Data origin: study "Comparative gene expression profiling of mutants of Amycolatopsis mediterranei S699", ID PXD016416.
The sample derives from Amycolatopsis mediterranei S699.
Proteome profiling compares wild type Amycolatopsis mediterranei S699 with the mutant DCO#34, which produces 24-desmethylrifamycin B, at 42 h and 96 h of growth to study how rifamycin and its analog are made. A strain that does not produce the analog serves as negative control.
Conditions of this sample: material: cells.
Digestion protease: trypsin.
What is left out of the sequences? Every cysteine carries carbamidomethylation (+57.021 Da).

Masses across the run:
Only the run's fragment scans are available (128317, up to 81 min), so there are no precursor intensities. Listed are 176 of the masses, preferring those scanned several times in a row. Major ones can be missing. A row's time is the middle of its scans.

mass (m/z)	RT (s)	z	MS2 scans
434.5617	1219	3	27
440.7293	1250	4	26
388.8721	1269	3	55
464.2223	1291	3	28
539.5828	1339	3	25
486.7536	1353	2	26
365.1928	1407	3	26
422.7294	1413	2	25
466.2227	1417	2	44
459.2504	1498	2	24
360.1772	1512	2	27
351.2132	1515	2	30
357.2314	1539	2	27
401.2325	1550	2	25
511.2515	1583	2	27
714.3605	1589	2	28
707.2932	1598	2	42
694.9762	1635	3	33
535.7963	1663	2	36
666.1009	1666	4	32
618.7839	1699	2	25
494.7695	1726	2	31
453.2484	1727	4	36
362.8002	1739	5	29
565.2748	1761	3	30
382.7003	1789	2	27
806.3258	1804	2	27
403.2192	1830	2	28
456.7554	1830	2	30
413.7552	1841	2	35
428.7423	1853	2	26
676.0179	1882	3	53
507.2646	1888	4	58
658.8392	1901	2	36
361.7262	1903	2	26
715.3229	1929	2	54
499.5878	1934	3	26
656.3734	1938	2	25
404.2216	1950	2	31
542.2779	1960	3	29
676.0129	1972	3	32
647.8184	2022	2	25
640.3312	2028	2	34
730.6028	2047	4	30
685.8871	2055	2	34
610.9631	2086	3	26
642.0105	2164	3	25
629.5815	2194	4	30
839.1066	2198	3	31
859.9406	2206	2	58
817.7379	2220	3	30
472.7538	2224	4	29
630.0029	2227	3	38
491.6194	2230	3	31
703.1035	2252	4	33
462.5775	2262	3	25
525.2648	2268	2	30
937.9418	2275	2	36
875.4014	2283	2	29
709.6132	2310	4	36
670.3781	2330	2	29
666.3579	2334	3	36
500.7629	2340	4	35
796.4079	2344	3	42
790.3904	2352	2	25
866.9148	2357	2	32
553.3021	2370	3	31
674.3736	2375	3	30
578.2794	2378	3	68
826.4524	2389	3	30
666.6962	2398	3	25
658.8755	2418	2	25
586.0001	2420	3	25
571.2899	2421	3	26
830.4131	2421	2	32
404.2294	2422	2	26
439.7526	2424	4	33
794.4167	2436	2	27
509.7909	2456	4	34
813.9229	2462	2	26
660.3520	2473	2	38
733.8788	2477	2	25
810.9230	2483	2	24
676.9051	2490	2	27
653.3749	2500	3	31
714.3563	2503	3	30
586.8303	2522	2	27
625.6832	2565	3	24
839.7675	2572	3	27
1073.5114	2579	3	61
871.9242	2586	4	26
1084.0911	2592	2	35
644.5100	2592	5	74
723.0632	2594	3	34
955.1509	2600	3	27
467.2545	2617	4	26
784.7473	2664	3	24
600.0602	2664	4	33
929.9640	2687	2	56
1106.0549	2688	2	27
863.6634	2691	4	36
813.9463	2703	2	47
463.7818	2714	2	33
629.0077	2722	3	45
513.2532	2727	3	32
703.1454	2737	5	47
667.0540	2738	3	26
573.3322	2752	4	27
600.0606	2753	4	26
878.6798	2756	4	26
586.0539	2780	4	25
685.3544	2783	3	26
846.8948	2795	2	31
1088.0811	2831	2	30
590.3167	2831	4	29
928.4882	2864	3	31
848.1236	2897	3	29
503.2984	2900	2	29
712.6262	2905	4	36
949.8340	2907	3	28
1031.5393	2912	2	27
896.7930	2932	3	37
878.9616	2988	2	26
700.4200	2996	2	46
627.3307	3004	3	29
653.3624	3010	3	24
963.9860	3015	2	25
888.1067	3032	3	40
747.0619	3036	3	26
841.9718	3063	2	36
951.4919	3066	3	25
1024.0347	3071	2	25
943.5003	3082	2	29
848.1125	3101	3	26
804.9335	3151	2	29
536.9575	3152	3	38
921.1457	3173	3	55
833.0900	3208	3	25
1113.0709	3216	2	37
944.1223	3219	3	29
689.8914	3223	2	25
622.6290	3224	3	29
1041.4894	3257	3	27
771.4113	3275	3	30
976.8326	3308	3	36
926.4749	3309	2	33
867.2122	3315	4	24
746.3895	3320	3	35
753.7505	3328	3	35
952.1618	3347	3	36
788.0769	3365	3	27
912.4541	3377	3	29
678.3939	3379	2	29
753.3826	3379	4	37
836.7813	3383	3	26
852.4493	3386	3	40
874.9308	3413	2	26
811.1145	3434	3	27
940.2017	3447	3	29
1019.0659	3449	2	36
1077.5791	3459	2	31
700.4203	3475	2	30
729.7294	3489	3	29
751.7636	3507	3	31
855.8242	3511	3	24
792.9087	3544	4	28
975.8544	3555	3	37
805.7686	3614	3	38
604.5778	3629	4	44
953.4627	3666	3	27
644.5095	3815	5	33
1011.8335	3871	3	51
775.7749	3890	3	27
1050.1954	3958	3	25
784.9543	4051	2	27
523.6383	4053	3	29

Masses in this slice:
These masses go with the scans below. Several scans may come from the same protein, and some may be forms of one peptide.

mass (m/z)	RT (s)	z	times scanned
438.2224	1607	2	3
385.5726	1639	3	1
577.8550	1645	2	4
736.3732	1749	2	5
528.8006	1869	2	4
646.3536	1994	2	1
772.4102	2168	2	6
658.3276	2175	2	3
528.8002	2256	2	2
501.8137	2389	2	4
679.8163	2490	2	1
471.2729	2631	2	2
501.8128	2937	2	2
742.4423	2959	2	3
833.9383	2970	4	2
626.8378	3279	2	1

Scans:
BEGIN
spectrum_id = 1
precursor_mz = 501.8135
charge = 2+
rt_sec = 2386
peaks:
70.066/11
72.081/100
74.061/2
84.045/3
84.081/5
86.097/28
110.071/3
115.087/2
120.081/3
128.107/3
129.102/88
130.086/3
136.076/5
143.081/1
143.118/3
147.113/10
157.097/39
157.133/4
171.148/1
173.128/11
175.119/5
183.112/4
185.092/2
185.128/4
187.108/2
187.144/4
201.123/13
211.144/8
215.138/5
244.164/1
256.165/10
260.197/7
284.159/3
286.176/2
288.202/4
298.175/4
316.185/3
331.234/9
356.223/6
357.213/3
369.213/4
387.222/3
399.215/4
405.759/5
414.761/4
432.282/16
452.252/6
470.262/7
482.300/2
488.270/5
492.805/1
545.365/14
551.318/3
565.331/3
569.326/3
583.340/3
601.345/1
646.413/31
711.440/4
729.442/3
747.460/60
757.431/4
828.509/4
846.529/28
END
Suggested sequence: GVVTTITALK (high, 99%)
Protein: [acyl-carrier-protein] S-malonyltransferase (RAM_10685, A0A9R0NU48)
Assignments:
mz,ion
72.081,imm(V)
74.061,imm(T)
84.081,imm(K-NH3)
86.097,imm(L/I)
129.102,a(2)
130.086,y(1)-NH3
147.113,y(1)
157.097,b(2)
157.133,int AL-CO
173.128,int VT-CO
183.112,int VT-H2O
185.128,int AL
187.144,int TI-CO
201.123,int VT
215.138,int TI
256.165,b(3)
260.197,y(2)
286.176,int ITA
298.175,int TTI-H2O
316.185,int TTI
331.234,y(3)
357.213,b(4)
387.222,int TITA
414.761,y(8)-H2O++
432.282,y(4)
492.805,p-H2O++
545.365,y(5)
646.413,y(6)
747.460,y(7)
846.529,y(8)

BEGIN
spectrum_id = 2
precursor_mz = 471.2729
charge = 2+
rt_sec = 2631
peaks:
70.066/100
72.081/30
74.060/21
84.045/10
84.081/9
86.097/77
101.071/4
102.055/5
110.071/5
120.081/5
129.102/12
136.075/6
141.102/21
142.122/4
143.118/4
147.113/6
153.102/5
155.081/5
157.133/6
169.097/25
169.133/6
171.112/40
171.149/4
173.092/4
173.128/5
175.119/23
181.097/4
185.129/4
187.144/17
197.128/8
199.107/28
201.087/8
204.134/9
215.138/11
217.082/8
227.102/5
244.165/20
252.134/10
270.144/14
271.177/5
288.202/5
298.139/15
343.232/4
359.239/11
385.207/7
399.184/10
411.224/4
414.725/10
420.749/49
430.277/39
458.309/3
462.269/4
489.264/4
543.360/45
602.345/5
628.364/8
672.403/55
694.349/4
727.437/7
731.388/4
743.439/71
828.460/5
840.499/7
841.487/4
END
Suggested sequence: TPAELAALR (high, 99%)
Protein: [acyl-carrier-protein] S-malonyltransferase (RAM_10685, A0A9R0NU48)
Assignments:
mz,ion
70.066,imm(P)
74.060,a(1)
84.045,imm(E-H2O)
86.097,imm(L/I)
102.055,imm(E)
141.102,int PA-CO
157.133,int LA-CO
169.097,int PA
171.112,a(2)
173.092,int AE-CO
175.119,y(1)
181.097,b(2)-H2O
185.129,int LA
199.107,b(2)
201.087,int AE
252.134,b(3)-H2O
270.144,b(3)
271.177,y(2)-NH3
288.202,y(2)
298.139,int PAE
359.239,y(3)
385.207,int AELA
399.184,b(4)
411.224,int PAEL
420.749,y(8)++
430.277,y(4)
462.269,p-H2O++
543.360,y(5)
672.403,y(6)
743.439,y(7)
840.499,y(8)

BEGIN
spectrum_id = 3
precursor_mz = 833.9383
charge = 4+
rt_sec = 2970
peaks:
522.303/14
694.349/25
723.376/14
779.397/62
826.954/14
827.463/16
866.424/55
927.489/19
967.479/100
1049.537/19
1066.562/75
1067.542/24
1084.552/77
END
Suggested sequence: AHAAELTPADPVRPLLSNADGAVVTSGAEYLAR (fairly high, 90%)
Protein: [acyl-carrier-protein] S-malonyltransferase (RAM_10685, A0A9R0NU48)
Assignments:
mz,ion
522.303,y(4)
694.349,b(7)
723.376,b(22)+++
779.397,y(7)
826.954,b(16)++
866.424,y(8)
927.489,b(18)++
967.479,y(9)
1049.537,y(10)-NH3
1066.562,y(10)
1084.552,b(22)++

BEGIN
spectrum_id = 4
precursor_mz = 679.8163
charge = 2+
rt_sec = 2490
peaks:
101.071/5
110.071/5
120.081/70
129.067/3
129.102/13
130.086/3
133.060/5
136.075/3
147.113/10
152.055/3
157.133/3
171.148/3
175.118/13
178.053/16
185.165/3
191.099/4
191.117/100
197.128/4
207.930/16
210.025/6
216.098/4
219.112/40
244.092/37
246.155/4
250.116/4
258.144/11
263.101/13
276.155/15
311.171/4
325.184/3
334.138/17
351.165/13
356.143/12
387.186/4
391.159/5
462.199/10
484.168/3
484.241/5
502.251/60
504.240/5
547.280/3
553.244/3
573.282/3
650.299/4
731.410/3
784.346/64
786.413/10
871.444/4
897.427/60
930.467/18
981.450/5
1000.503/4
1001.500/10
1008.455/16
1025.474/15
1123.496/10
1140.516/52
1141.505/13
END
Suggested sequence: not identified

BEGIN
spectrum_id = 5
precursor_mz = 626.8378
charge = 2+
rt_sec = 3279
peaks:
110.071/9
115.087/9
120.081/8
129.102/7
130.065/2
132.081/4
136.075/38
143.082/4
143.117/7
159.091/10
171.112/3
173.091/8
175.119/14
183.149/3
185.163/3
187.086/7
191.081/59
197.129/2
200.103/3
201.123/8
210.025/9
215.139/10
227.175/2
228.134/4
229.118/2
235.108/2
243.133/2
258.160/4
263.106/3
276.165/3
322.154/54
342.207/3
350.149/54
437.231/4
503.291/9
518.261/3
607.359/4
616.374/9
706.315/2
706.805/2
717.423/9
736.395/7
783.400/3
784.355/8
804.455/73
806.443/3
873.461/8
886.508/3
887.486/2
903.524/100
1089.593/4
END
Suggested sequence: YWVSTLNLTR (high, 99%)
Protein: Uncharacterized protein (RAM_24790, A0A9R0UA77)
Assignments:
mz,ion
136.075,imm(Y)
159.091,imm(W)
175.119,y(1)
197.129,int TL-H2O
215.139,int TL
228.134,int LN
276.165,y(2)
322.154,a(2)
350.149,b(2)
503.291,y(4)
616.374,y(5)
717.423,y(6)
804.455,y(7)
903.524,y(8)
1089.593,y(9)

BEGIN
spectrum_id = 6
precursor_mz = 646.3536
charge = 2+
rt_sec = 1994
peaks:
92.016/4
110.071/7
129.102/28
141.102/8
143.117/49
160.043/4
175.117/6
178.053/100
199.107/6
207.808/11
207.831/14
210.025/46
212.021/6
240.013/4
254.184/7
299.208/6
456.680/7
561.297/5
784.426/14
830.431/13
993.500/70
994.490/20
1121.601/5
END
Suggested sequence: unassigned

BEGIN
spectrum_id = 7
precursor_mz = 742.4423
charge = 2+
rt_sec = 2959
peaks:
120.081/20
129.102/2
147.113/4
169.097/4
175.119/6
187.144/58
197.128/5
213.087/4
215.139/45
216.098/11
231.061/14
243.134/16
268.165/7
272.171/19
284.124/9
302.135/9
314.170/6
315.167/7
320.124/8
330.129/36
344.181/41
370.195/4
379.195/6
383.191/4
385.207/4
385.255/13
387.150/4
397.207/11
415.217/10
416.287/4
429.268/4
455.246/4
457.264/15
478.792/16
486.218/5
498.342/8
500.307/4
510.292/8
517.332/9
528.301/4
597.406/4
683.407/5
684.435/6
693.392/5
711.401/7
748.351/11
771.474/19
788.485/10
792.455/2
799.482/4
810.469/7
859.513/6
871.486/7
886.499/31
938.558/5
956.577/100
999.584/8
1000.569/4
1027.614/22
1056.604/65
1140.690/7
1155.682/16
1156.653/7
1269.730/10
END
Suggested sequence: TIELAPAGTLTGLVK (high, 99%)
Protein: [acyl-carrier-protein] S-malonyltransferase (RAM_10685, A0A9R0NU48)
Assignments:
mz,ion
129.102,y(1)-H2O
147.113,y(1)
169.097,int AP
187.144,a(2)
197.128,b(2)-H2O
215.139,b(2)
243.134,int IE
314.170,int ELA
344.181,b(3)
416.287,y(4)
429.268,a(4)
457.264,b(4)
478.792,y(10)++
500.307,y(5)-NH3
510.292,b(5)-H2O
517.332,y(5)
528.301,b(5)
683.407,y(14)-NH3++
788.485,y(8)
859.513,y(9)
938.558,y(10)-H2O
956.577,y(10)
1027.614,y(11)
1140.690,y(12)
1269.730,y(13)

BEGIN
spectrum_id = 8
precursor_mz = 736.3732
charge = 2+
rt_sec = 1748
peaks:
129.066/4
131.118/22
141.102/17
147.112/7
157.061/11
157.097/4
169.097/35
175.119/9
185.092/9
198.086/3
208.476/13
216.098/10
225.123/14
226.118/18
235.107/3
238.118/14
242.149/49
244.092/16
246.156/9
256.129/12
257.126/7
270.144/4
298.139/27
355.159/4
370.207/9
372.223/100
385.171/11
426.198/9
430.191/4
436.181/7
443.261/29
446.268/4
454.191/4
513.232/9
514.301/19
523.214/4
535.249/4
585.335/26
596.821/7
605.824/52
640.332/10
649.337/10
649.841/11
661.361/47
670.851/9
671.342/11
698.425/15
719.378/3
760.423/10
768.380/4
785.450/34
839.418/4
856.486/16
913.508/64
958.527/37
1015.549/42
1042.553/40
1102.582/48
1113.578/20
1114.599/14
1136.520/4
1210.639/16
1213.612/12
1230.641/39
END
Suggested sequence: SSSPAEGASLAAAPQK (high, 99%)
Protein: Copper resistance protein (RAM_33525, A0A9R0UBX0)
Assignments:
mz,ion
129.066,int GA
141.102,int PA-CO
147.112,y(1)
157.061,b(2)-H2O
157.097,int SP-CO
169.097,int PA
185.092,int SP
198.086,int GAS-H2O
216.098,int GAS
226.118,int PQ
238.118,int SPA-H2O
244.092,b(3)-H2O
256.129,int SPA
298.139,int PAE
355.159,int PAEG
372.223,y(3)
385.171,int SPAE
426.198,int PAEGA
430.191,b(5)
443.261,y(4)
513.232,int PAEGAS
514.301,y(5)
585.335,y(6)
596.821,y(13)-H2O++
605.824,y(13)++
640.332,y(14)-H2O++
649.337,y(14)++
649.841,y(14)++ iso1
698.425,y(7)
785.450,y(8)
856.486,y(9)
913.508,y(10)
1042.553,y(11)
1113.578,y(12)
1210.639,y(13)
Likely interfering peptide: LQQSGPTVSQTVAR, 2+, precursor 736.40. Ions: y(1) 175.119, b(2) 242.149, y(2) 246.156, b(3) 370.207, y(4) 446.268, y(6) 661.361, y(9) 958.527, y(10) 1015.549, y(11) 1102.582, y(12) 1230.641

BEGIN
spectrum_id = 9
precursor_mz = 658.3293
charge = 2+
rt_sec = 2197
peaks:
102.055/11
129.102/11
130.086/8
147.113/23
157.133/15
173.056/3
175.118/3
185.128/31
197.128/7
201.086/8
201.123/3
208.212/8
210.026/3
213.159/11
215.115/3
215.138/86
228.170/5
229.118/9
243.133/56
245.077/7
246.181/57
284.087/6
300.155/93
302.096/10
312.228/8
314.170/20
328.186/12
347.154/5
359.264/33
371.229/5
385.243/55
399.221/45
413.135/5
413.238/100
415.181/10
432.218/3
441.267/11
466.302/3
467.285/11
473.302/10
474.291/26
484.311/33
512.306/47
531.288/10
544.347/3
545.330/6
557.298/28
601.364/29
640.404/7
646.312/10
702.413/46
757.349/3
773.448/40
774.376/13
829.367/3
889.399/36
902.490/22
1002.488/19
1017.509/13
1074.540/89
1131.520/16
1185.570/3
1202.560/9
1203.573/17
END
Suggested sequence: IAEIDQDVQER (fairly high, 90%)
Protein: Uncharacterized protein (RAM_24790, A0A9R0UA77)
Assignments:
mz,ion
102.055,imm(E)
157.133,a(2)
175.118,y(1)
185.128,b(2)
314.170,b(3)
432.218,y(3)
531.288,y(4)
646.312,y(5)
757.349,y(6)-NH3
774.376,y(6)
889.399,y(7)
1002.488,y(8)
1131.520,y(9)
1202.560,y(10)
Likely interfering peptide: LEGDEATGANIVK, 2+, precursor 658.84. Ions: y(1) 147.113, b(2) 243.133, y(2) 246.181, b(3) 300.155, y(3) 359.264, b(4) 415.181, y(5) 544.347, y(6) 601.364, y(7) 702.413, y(8) 773.448, y(9) 902.490, y(11) 1074.540

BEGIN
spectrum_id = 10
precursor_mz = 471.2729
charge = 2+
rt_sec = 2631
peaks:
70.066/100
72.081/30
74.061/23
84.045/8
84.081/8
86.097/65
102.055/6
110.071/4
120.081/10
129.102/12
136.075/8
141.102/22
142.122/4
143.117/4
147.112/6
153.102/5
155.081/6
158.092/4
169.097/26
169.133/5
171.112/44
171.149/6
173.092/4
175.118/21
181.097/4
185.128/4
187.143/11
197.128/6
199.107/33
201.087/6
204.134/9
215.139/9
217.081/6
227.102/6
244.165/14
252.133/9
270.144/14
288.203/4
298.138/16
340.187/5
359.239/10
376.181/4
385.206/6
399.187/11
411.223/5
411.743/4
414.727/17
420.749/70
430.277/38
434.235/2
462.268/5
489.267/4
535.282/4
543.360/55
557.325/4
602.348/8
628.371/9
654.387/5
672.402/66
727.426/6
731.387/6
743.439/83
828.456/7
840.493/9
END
Same precursor as scan 2 and at about the same time. Recurring here: scan 2's y(2), y(3), y(4), y(5), y(6), y(7), y(8) and y(8)++.
Suggested sequence: TPAELAALR (high, 99%)
Protein: [acyl-carrier-protein] S-malonyltransferase (RAM_10685, A0A9R0NU48)
Assignments:
mz,ion
70.066,imm(P)
74.061,a(1)
84.045,imm(E-H2O)
86.097,imm(L/I)
102.055,imm(E)
141.102,int PA-CO
158.092,y(1)-NH3
169.097,int PA
171.112,a(2)
173.092,int AE-CO
175.118,y(1)
181.097,b(2)-H2O
185.128,int LA
199.107,b(2)
201.087,int AE
252.133,b(3)-H2O
270.144,b(3)
288.203,y(2)
298.138,int PAE
359.239,y(3)
385.206,int AELA
399.187,b(4)
411.223,int PAEL
411.743,y(8)-H2O++
420.749,y(8)++
430.277,y(4)
462.268,p-H2O++
543.360,y(5)
654.387,y(6)-H2O
672.402,y(6)
743.439,y(7)
840.493,y(8)

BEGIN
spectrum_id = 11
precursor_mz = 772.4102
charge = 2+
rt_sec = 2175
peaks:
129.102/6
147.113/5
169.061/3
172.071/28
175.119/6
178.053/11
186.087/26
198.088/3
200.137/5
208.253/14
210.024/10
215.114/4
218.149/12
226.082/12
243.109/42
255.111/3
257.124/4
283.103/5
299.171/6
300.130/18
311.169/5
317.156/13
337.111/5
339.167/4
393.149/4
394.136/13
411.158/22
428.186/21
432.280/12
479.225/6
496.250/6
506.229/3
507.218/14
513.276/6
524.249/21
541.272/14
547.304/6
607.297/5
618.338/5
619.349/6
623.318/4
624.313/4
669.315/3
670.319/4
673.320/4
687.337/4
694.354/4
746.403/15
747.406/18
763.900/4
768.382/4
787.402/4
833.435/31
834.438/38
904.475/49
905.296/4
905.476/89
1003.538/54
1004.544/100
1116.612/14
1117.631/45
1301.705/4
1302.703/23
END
Suggested sequence: NGAGQIVASGAADTIAK (high, 99%)
Protein: [acyl-carrier-protein] S-malonyltransferase (RAM_10685, A0A9R0NU48)
Assignments:
mz,ion
129.102,y(1)-H2O
147.113,y(1)
172.071,b(2)
186.087,int GQ
200.137,y(2)-H2O
215.114,a(3)
218.149,y(2)
226.082,b(3)-NH3
243.109,b(3)
257.124,int AGQ
283.103,b(4)-NH3
299.171,int GQI
300.130,b(4)
411.158,b(5)-NH3
428.186,b(5)
432.280,y(4)
513.276,a(6)
524.249,b(6)-NH3
541.272,b(6)
547.304,y(5)
618.338,y(6)
623.318,b(7)-NH3
694.354,b(8)-NH3
746.403,y(8)
763.900,p-NH3++
833.435,y(9)
904.475,y(10)
1003.538,y(11)
1116.612,y(12)
1301.705,y(14)

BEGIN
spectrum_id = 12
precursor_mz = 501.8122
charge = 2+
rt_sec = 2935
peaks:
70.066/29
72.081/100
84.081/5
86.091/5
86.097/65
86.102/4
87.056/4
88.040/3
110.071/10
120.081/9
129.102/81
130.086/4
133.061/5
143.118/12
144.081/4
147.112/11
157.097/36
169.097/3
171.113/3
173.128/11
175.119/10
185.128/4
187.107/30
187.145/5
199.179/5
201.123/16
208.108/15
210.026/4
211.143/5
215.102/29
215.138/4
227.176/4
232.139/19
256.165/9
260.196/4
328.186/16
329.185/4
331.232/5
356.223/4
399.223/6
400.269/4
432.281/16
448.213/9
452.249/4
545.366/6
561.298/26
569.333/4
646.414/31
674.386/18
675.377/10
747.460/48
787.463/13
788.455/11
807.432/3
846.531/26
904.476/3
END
The same precursor as scan 1, but 9 min later. The peaks in common include that scan's y(1), y(2), y(3), y(4), y(5), y(6), y(7) and y(8).
Suggested sequence: GVVTTITALK (high, 99%)
Protein: [acyl-carrier-protein] S-malonyltransferase (RAM_10685, A0A9R0NU48)
Assignments:
mz,ion
72.081,imm(V)
84.081,imm(K-NH3)
86.097,imm(L/I)
129.102,a(2)
130.086,y(1)-NH3
147.112,y(1)
157.097,b(2)
173.128,int VT-CO
185.128,int AL
187.145,int TI-CO
201.123,int VT
215.138,int TI
256.165,b(3)
260.196,y(2)
331.232,y(3)
432.281,y(4)
545.366,y(5)
646.414,y(6)
747.460,y(7)
846.531,y(8)
Likely interfering peptide: DVLLLTDGR, 2+, precursor 501.29. Ions: y(1) 175.119, b(2) 215.102, y(2) 232.139, b(3) 328.186, y(4) 448.213, y(5) 561.298, y(6) 674.386, y(7) 787.463

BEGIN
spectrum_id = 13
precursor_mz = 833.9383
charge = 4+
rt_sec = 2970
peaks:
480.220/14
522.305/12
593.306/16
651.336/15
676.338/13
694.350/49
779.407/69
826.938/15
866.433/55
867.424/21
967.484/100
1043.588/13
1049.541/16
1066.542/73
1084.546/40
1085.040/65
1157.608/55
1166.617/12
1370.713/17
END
The same precursor as scan 3 and at about the same time. Shared peaks include scan 3's b(7), b(22)++, y(4), y(7), y(8), y(9) and y(10).
Suggested sequence: AHAAELTPADPVRPLLSNADGAVVTSGAEYLAR (fairly high, 90%)
Protein: [acyl-carrier-protein] S-malonyltransferase (RAM_10685, A0A9R0NU48)
Assignments:
mz,ion
480.220,b(5)
522.305,y(4)
593.306,b(6)
651.336,y(5)
676.338,b(7)-H2O
694.350,b(7)
779.407,y(7)
866.433,y(8)
967.484,y(9)
1049.541,y(10)-NH3
1066.542,y(10)
1084.546,b(22)++
1085.040,b(22)++ iso1
1370.713,y(27)++

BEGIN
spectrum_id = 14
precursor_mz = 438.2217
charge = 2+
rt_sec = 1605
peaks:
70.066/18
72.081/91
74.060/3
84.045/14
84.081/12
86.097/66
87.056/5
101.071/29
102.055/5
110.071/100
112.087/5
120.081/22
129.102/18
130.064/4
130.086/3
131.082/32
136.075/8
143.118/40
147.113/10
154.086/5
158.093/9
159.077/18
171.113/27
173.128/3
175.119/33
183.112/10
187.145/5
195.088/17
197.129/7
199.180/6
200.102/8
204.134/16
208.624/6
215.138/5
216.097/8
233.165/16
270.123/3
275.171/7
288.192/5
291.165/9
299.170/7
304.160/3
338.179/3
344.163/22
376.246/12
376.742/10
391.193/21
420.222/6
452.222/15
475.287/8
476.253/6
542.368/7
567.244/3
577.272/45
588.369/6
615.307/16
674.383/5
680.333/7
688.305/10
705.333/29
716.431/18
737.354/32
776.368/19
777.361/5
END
Suggested sequence: VAQWSER (high, 99%)
Protein: [acyl-carrier-protein] S-malonyltransferase (RAM_10685, A0A9R0NU48)
Assignments:
mz,ion
72.081,imm(V)
84.045,imm(E-H2O)
101.071,imm(Q)
102.055,imm(E)
112.087,imm(R-NH3)
143.118,a(2)
158.093,y(1)-NH3
171.113,b(2)
175.119,y(1)
299.170,b(3)
304.160,y(2)
344.163,y(5)-H2O++
391.193,y(3)
577.272,y(4)
688.305,y(5)-NH3
705.333,y(5)
776.368,y(6)
Likely interfering peptide: SAGALTVGAK, 2+, precursor 437.75. Ions: y(1) 147.113, b(2) 159.077, b(3) 216.097, y(3) 275.171, y(5) 475.287, y(6) 588.369, y(8) 716.431

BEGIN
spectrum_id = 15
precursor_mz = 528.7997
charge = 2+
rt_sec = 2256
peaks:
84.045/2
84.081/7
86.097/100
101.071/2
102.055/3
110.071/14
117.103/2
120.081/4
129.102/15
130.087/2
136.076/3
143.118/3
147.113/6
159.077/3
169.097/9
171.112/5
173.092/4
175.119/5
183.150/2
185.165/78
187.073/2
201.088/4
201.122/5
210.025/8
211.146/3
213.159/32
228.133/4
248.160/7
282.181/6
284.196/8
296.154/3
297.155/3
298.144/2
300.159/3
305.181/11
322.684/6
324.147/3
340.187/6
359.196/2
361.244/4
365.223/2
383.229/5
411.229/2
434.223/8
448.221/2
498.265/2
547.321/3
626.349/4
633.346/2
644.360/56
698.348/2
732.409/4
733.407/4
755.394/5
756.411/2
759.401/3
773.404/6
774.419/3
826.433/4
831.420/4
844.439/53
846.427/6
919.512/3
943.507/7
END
Suggested sequence: IVAEPLEGTK (high, 99%)
Protein: [acyl-carrier-protein] S-malonyltransferase (RAM_10685, A0A9R0NU48)
Assignments:
mz,ion
84.045,imm(E-H2O)
84.081,imm(K-NH3)
86.097,imm(L/I)
102.055,imm(E)
129.102,y(1)-H2O
130.087,y(1)-NH3
143.118,int VA-CO
147.113,y(1)
159.077,int GT
171.112,int VA
173.092,int AE-CO
183.150,int PL-CO
185.165,a(2)
187.073,int EG
201.088,int AE
211.146,int PL
213.159,b(2)
248.160,y(2)
284.196,b(3)
305.181,y(3)
322.684,y(6)++
340.187,int EPL
434.223,y(4)
626.349,y(6)-H2O
644.360,y(6)
755.394,y(7)-H2O
773.404,y(7)
826.433,y(8)-H2O
844.439,y(8)
943.507,y(9)

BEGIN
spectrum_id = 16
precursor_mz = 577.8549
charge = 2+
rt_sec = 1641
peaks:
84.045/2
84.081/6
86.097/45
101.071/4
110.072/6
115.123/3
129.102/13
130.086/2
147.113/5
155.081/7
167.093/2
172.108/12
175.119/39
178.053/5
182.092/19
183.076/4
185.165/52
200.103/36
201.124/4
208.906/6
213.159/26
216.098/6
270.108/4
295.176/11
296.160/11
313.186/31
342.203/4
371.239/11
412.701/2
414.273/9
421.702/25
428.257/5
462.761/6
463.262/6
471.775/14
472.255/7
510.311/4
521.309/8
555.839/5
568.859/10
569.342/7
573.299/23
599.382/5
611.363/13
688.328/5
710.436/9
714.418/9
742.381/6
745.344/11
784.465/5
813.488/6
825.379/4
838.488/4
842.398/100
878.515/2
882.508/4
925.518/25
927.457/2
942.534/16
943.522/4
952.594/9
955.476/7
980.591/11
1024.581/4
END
Suggested sequence: LVSQVTRPVR (high, 99%)
Protein: [acyl-carrier-protein] S-malonyltransferase (RAM_10685, A0A9R0NU48)
Assignments:
mz,ion
84.045,imm(Q-NH3)
86.097,imm(L/I)
101.071,imm(Q)
175.119,y(1)
185.165,a(2)
201.124,int VT
213.159,b(2)
216.098,int SQ
371.239,y(3)
463.262,y(8)-NH3++
471.775,y(8)++
510.311,y(4)-NH3
521.309,y(9)++
569.342,p-NH3++
611.363,y(5)-NH3
710.436,y(6)-NH3
784.465,b(7)
838.488,y(7)-NH3
925.518,y(8)-NH3
942.534,y(8)
952.594,a(9)
980.591,b(9)
1024.581,y(9)-NH3
Likely interfering peptide: QAIPGDTPAER, 2+, precursor 577.79. Ions: b(2) 200.103, b(3) 313.186, y(5) 573.299, y(6) 688.328, y(7) 745.344, y(8) 842.398, y(9) 955.476

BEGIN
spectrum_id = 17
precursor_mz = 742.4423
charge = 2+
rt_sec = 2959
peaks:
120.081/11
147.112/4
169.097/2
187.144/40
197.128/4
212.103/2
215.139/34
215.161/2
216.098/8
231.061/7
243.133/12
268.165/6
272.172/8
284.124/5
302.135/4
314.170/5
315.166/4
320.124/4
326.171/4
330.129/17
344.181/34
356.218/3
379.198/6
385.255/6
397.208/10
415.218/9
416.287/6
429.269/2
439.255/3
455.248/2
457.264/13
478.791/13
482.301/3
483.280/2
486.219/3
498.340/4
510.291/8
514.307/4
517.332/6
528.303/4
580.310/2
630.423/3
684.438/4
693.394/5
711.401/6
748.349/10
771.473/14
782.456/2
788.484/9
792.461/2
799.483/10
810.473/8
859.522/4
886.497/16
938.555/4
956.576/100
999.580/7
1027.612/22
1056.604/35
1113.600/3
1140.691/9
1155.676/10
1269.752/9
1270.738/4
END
The same precursor as scan 7 and at about the same time. Recurring here: scan 7's y(4), y(5), y(8), y(9), y(10), y(10)++, y(11) and y(12).
Suggested sequence: TIELAPAGTLTGLVK (high, 99%)
Protein: [acyl-carrier-protein] S-malonyltransferase (RAM_10685, A0A9R0NU48)
Assignments:
mz,ion
147.112,y(1)
169.097,int AP
187.144,a(2)
197.128,b(2)-H2O
215.139,b(2)
243.133,int IE
314.170,int ELA
326.171,b(3)-H2O
344.181,b(3)
356.218,int IEL
416.287,y(4)
429.269,a(4)
439.255,b(4)-H2O
457.264,b(4)
478.791,y(10)++
510.291,b(5)-H2O
514.307,y(11)++
517.332,y(5)
528.303,b(5)
630.423,y(6)
788.484,y(8)
859.522,y(9)
956.576,y(10)
1027.612,y(11)
1140.691,y(12)

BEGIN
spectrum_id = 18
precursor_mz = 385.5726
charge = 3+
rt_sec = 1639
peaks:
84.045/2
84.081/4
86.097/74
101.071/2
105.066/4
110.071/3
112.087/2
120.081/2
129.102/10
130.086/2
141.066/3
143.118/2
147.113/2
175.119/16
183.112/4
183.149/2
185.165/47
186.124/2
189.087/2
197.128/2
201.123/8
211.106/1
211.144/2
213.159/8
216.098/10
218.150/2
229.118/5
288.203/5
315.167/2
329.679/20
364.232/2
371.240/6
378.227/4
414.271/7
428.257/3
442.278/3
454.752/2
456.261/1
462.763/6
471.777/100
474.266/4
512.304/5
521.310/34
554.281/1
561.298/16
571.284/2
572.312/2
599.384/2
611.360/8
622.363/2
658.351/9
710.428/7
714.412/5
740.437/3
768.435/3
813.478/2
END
The same neutral mass as scan 16, in a different charge state and at about the same time. The peaks in common include that scan's b(2), y(1), y(3), y(8)++ and y(9)++.
Suggested sequence: LVSQVTRPVR (high, 99%)
Protein: [acyl-carrier-protein] S-malonyltransferase (RAM_10685, A0A9R0NU48)
Assignments:
mz,ion
84.045,imm(Q-NH3)
86.097,imm(L/I)
101.071,imm(Q)
112.087,imm(R-NH3)
175.119,y(1)
183.112,int VT-H2O
185.165,a(2)
186.124,y(3)++
197.128,int PV
201.123,int VT
213.159,b(2)
216.098,int SQ
315.167,int VSQ
364.232,y(6)++
371.240,y(3)
471.777,y(8)++
512.304,y(9)-H2O++
521.310,y(9)++
611.360,y(5)-NH3
710.428,y(6)-NH3

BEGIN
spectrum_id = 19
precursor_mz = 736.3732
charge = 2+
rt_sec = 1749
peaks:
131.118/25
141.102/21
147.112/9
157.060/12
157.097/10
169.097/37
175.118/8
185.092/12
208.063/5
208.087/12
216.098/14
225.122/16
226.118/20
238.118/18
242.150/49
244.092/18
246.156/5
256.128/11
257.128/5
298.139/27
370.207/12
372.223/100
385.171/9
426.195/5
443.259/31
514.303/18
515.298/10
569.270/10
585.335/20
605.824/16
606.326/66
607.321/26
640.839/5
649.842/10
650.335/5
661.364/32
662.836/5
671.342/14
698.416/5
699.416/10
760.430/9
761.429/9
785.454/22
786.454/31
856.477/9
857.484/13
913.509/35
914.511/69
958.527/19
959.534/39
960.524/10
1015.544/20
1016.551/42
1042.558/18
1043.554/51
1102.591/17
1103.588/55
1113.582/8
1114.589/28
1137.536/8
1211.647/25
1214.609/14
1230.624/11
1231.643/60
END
Same precursor as scan 8 and at about the same time. Recurring here: that scan's y(6), y(7), y(8), y(9), y(10), y(11), y(12) and y(13)++.
Suggested sequence: SSSPAEGASLAAAPQK (high, 99%)
Protein: Copper resistance protein (RAM_33525, A0A9R0UBX0)
Assignments:
mz,ion
147.112,y(1)
157.060,b(2)-H2O
216.098,int GAS
238.118,int SPA-H2O
244.092,b(3)-H2O
256.128,int SPA
298.139,int PAE
372.223,y(3)
385.171,int SPAE
426.195,int PAEGA
443.259,y(4)
514.303,y(5)
585.335,y(6)
605.824,y(13)++
698.416,y(7)
785.454,y(8)
856.477,y(9)
913.509,y(10)
1042.558,y(11)
1113.582,y(12)
Likely interfering peptide: LQQSGPTVSQTVAR, 2+, precursor 736.40. Ions: y(1) 175.118, b(2) 242.150, y(2) 246.156, b(3) 370.207, y(6) 661.364, y(7) 760.430, y(9) 958.527, y(10) 1015.544

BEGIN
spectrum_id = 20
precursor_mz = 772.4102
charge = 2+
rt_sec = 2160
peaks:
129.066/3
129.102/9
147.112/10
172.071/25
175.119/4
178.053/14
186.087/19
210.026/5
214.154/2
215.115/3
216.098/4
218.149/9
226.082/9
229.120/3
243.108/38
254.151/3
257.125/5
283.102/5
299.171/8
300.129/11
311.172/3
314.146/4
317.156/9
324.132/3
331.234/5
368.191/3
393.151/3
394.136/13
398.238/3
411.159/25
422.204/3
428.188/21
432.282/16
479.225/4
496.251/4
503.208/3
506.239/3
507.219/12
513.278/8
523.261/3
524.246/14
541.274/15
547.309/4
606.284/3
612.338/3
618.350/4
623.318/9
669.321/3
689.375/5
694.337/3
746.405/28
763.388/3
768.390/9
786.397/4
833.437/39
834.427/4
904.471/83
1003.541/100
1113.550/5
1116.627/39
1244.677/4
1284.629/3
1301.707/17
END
The same precursor as scan 11 and at about the same time. Recurring here: scan 11's y(5), y(6), y(8), y(9), y(10), y(11), y(12) and y(14).
Suggested sequence: NGAGQIVASGAADTIAK (high, 99%)
Protein: [acyl-carrier-protein] S-malonyltransferase (RAM_10685, A0A9R0NU48)
Assignments:
mz,ion
129.066,int GA
129.102,y(1)-H2O
147.112,y(1)
172.071,b(2)
186.087,int GQ
215.115,a(3)
216.098,int ASG
218.149,y(2)
226.082,b(3)-NH3
243.108,b(3)
257.125,int AGQ
283.102,b(4)-NH3
299.171,int GQI
300.129,b(4)
314.146,int GAGQ
331.234,y(3)
398.238,int GQIV
411.159,b(5)-NH3
428.188,b(5)
432.282,y(4)
513.278,a(6)
523.261,b(6)-H2O
524.246,b(6)-NH3
541.274,b(6)
547.309,y(5)
618.350,y(6)
623.318,b(7)-NH3
689.375,y(7)
746.405,y(8)
833.437,y(9)
904.471,y(10)
1003.541,y(11)
1116.627,y(12)
1244.677,y(13)
1301.707,y(14)

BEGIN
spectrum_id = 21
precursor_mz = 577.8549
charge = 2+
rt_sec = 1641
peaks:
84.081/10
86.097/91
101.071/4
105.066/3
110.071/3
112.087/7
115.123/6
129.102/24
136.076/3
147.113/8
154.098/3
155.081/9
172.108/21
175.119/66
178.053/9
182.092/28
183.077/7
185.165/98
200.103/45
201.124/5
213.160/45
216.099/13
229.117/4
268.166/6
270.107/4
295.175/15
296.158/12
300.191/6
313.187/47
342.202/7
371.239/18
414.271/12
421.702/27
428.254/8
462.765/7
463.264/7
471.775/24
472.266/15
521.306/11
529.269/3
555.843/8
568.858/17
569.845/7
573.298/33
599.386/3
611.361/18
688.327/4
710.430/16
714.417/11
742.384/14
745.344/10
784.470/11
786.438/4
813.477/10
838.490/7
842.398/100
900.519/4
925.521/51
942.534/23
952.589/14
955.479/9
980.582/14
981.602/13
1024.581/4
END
Same precursor as scan 16 and at about the same time. Recurring here: that scan's b(2), b(7), b(9), y(1), y(3), y(8), y(8)++ and y(9)++.
Suggested sequence: LVSQVTRPVR (high, 99%)
Protein: [acyl-carrier-protein] S-malonyltransferase (RAM_10685, A0A9R0NU48)
Assignments:
mz,ion
86.097,imm(L/I)
101.071,imm(Q)
112.087,imm(R-NH3)
175.119,y(1)
185.165,a(2)
201.124,int VT
213.160,b(2)
216.099,int SQ
300.191,b(3)
371.239,y(3)
428.254,b(4)
462.765,y(8)-H2O++
463.264,y(8)-NH3++
471.775,y(8)++
521.306,y(9)++
568.858,p-H2O++
611.361,y(5)-NH3
710.430,y(6)-NH3
784.470,b(7)
838.490,y(7)-NH3
925.521,y(8)-NH3
942.534,y(8)
952.589,a(9)
980.582,b(9)
1024.581,y(9)-NH3
Likely interfering peptide: QAIPGDTPAER, 2+, precursor 577.79. Ions: b(2) 200.103, b(3) 313.187, y(5) 573.298, y(6) 688.327, y(7) 745.344, y(8) 842.398, y(9) 955.479

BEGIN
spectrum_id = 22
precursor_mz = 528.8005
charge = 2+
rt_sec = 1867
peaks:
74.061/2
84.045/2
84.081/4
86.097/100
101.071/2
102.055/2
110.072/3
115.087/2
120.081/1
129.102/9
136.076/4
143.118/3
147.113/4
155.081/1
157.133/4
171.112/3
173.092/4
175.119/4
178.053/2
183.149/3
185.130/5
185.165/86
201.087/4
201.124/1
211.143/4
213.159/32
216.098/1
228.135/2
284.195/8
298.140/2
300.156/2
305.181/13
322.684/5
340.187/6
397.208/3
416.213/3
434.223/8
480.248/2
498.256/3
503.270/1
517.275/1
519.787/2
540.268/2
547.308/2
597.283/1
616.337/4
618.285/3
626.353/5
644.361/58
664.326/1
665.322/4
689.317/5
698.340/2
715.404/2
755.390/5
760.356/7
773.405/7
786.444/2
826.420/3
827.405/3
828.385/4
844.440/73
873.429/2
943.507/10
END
The same precursor as scan 15, but 6 min earlier. The peaks in common include scan 15's y(1), y(3), y(4), y(6), y(6)++, y(7), y(8) and y(9).
Suggested sequence: IVAEPLEGTK (high, 99%)
Protein: [acyl-carrier-protein] S-malonyltransferase (RAM_10685, A0A9R0NU48)
Assignments:
mz,ion
74.061,imm(T)
84.045,imm(E-H2O)
84.081,imm(K-NH3)
86.097,imm(L/I)
102.055,imm(E)
129.102,y(1)-H2O
143.118,int VA-CO
147.113,y(1)
171.112,int VA
173.092,int AE-CO
183.149,int PL-CO
185.165,a(2)
201.087,int AE
211.143,int PL
213.159,b(2)
284.195,b(3)
298.140,int AEP
300.156,int VAE
305.181,y(3)
322.684,y(6)++
340.187,int EPL
397.208,int VAEP
416.213,y(4)-H2O
434.223,y(4)
498.256,int PLEGT
547.308,y(5)
626.353,y(6)-H2O
644.361,y(6)
755.390,y(7)-H2O
773.405,y(7)
844.440,y(8)
943.507,y(9)

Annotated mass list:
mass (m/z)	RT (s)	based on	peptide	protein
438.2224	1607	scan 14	VAQWSER	[acyl-carrier-protein] S-malonyltransferase (A0A9R0NU48)
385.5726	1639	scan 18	LVSQVTRPVR	[acyl-carrier-protein] S-malonyltransferase (A0A9R0NU48)
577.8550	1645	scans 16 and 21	LVSQVTRPVR	[acyl-carrier-protein] S-malonyltransferase (A0A9R0NU48)
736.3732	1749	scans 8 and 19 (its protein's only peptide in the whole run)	SSSPAEGASLAAAPQK	Copper resistance protein (A0A9R0UBX0) (rests on one peptide)
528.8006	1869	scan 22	IVAEPLEGTK	[acyl-carrier-protein] S-malonyltransferase (A0A9R0NU48)
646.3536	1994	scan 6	unknown	-
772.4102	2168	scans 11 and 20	NGAGQIVASGAADTIAK	[acyl-carrier-protein] S-malonyltransferase (A0A9R0NU48)
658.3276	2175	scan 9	IAEIDQDVQER	Uncharacterized protein (A0A9R0UA77)
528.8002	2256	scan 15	IVAEPLEGTK	[acyl-carrier-protein] S-malonyltransferase (A0A9R0NU48)
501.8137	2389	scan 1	GVVTTITALK	[acyl-carrier-protein] S-malonyltransferase (A0A9R0NU48)
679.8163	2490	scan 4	unknown	-
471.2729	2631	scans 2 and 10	TPAELAALR	[acyl-carrier-protein] S-malonyltransferase (A0A9R0NU48)
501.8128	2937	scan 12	GVVTTITALK	[acyl-carrier-protein] S-malonyltransferase (A0A9R0NU48)
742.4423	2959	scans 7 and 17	TIELAPAGTLTGLVK	[acyl-carrier-protein] S-malonyltransferase (A0A9R0NU48)
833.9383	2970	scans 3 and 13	AHAAELTPADPVRPLLSNADGAVVTSGAEYLAR	[acyl-carrier-protein] S-malonyltransferase (A0A9R0NU48)
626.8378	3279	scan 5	YWVSTLNLTR	Uncharacterized protein (A0A9R0UA77)

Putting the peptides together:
- Scans 1, 2, 3, 7, 10, 11, 12, 13, 14, 15, 16, 17, 18, 20, 21 and 22: 8 peptides of [acyl-carrier-protein] S-malonyltransferase (RAM_10685, A0A9R0NU48). These scans cover residues 15-21, 141-167, 191-233, 249-263 and 268-286 of its 291 residues.
- Scans 5 and 9: 2 peptides of Uncharacterized protein (RAM_24790, A0A9R0UA77). These scans cover residues 59-68 and 78-88 of its 99 residues.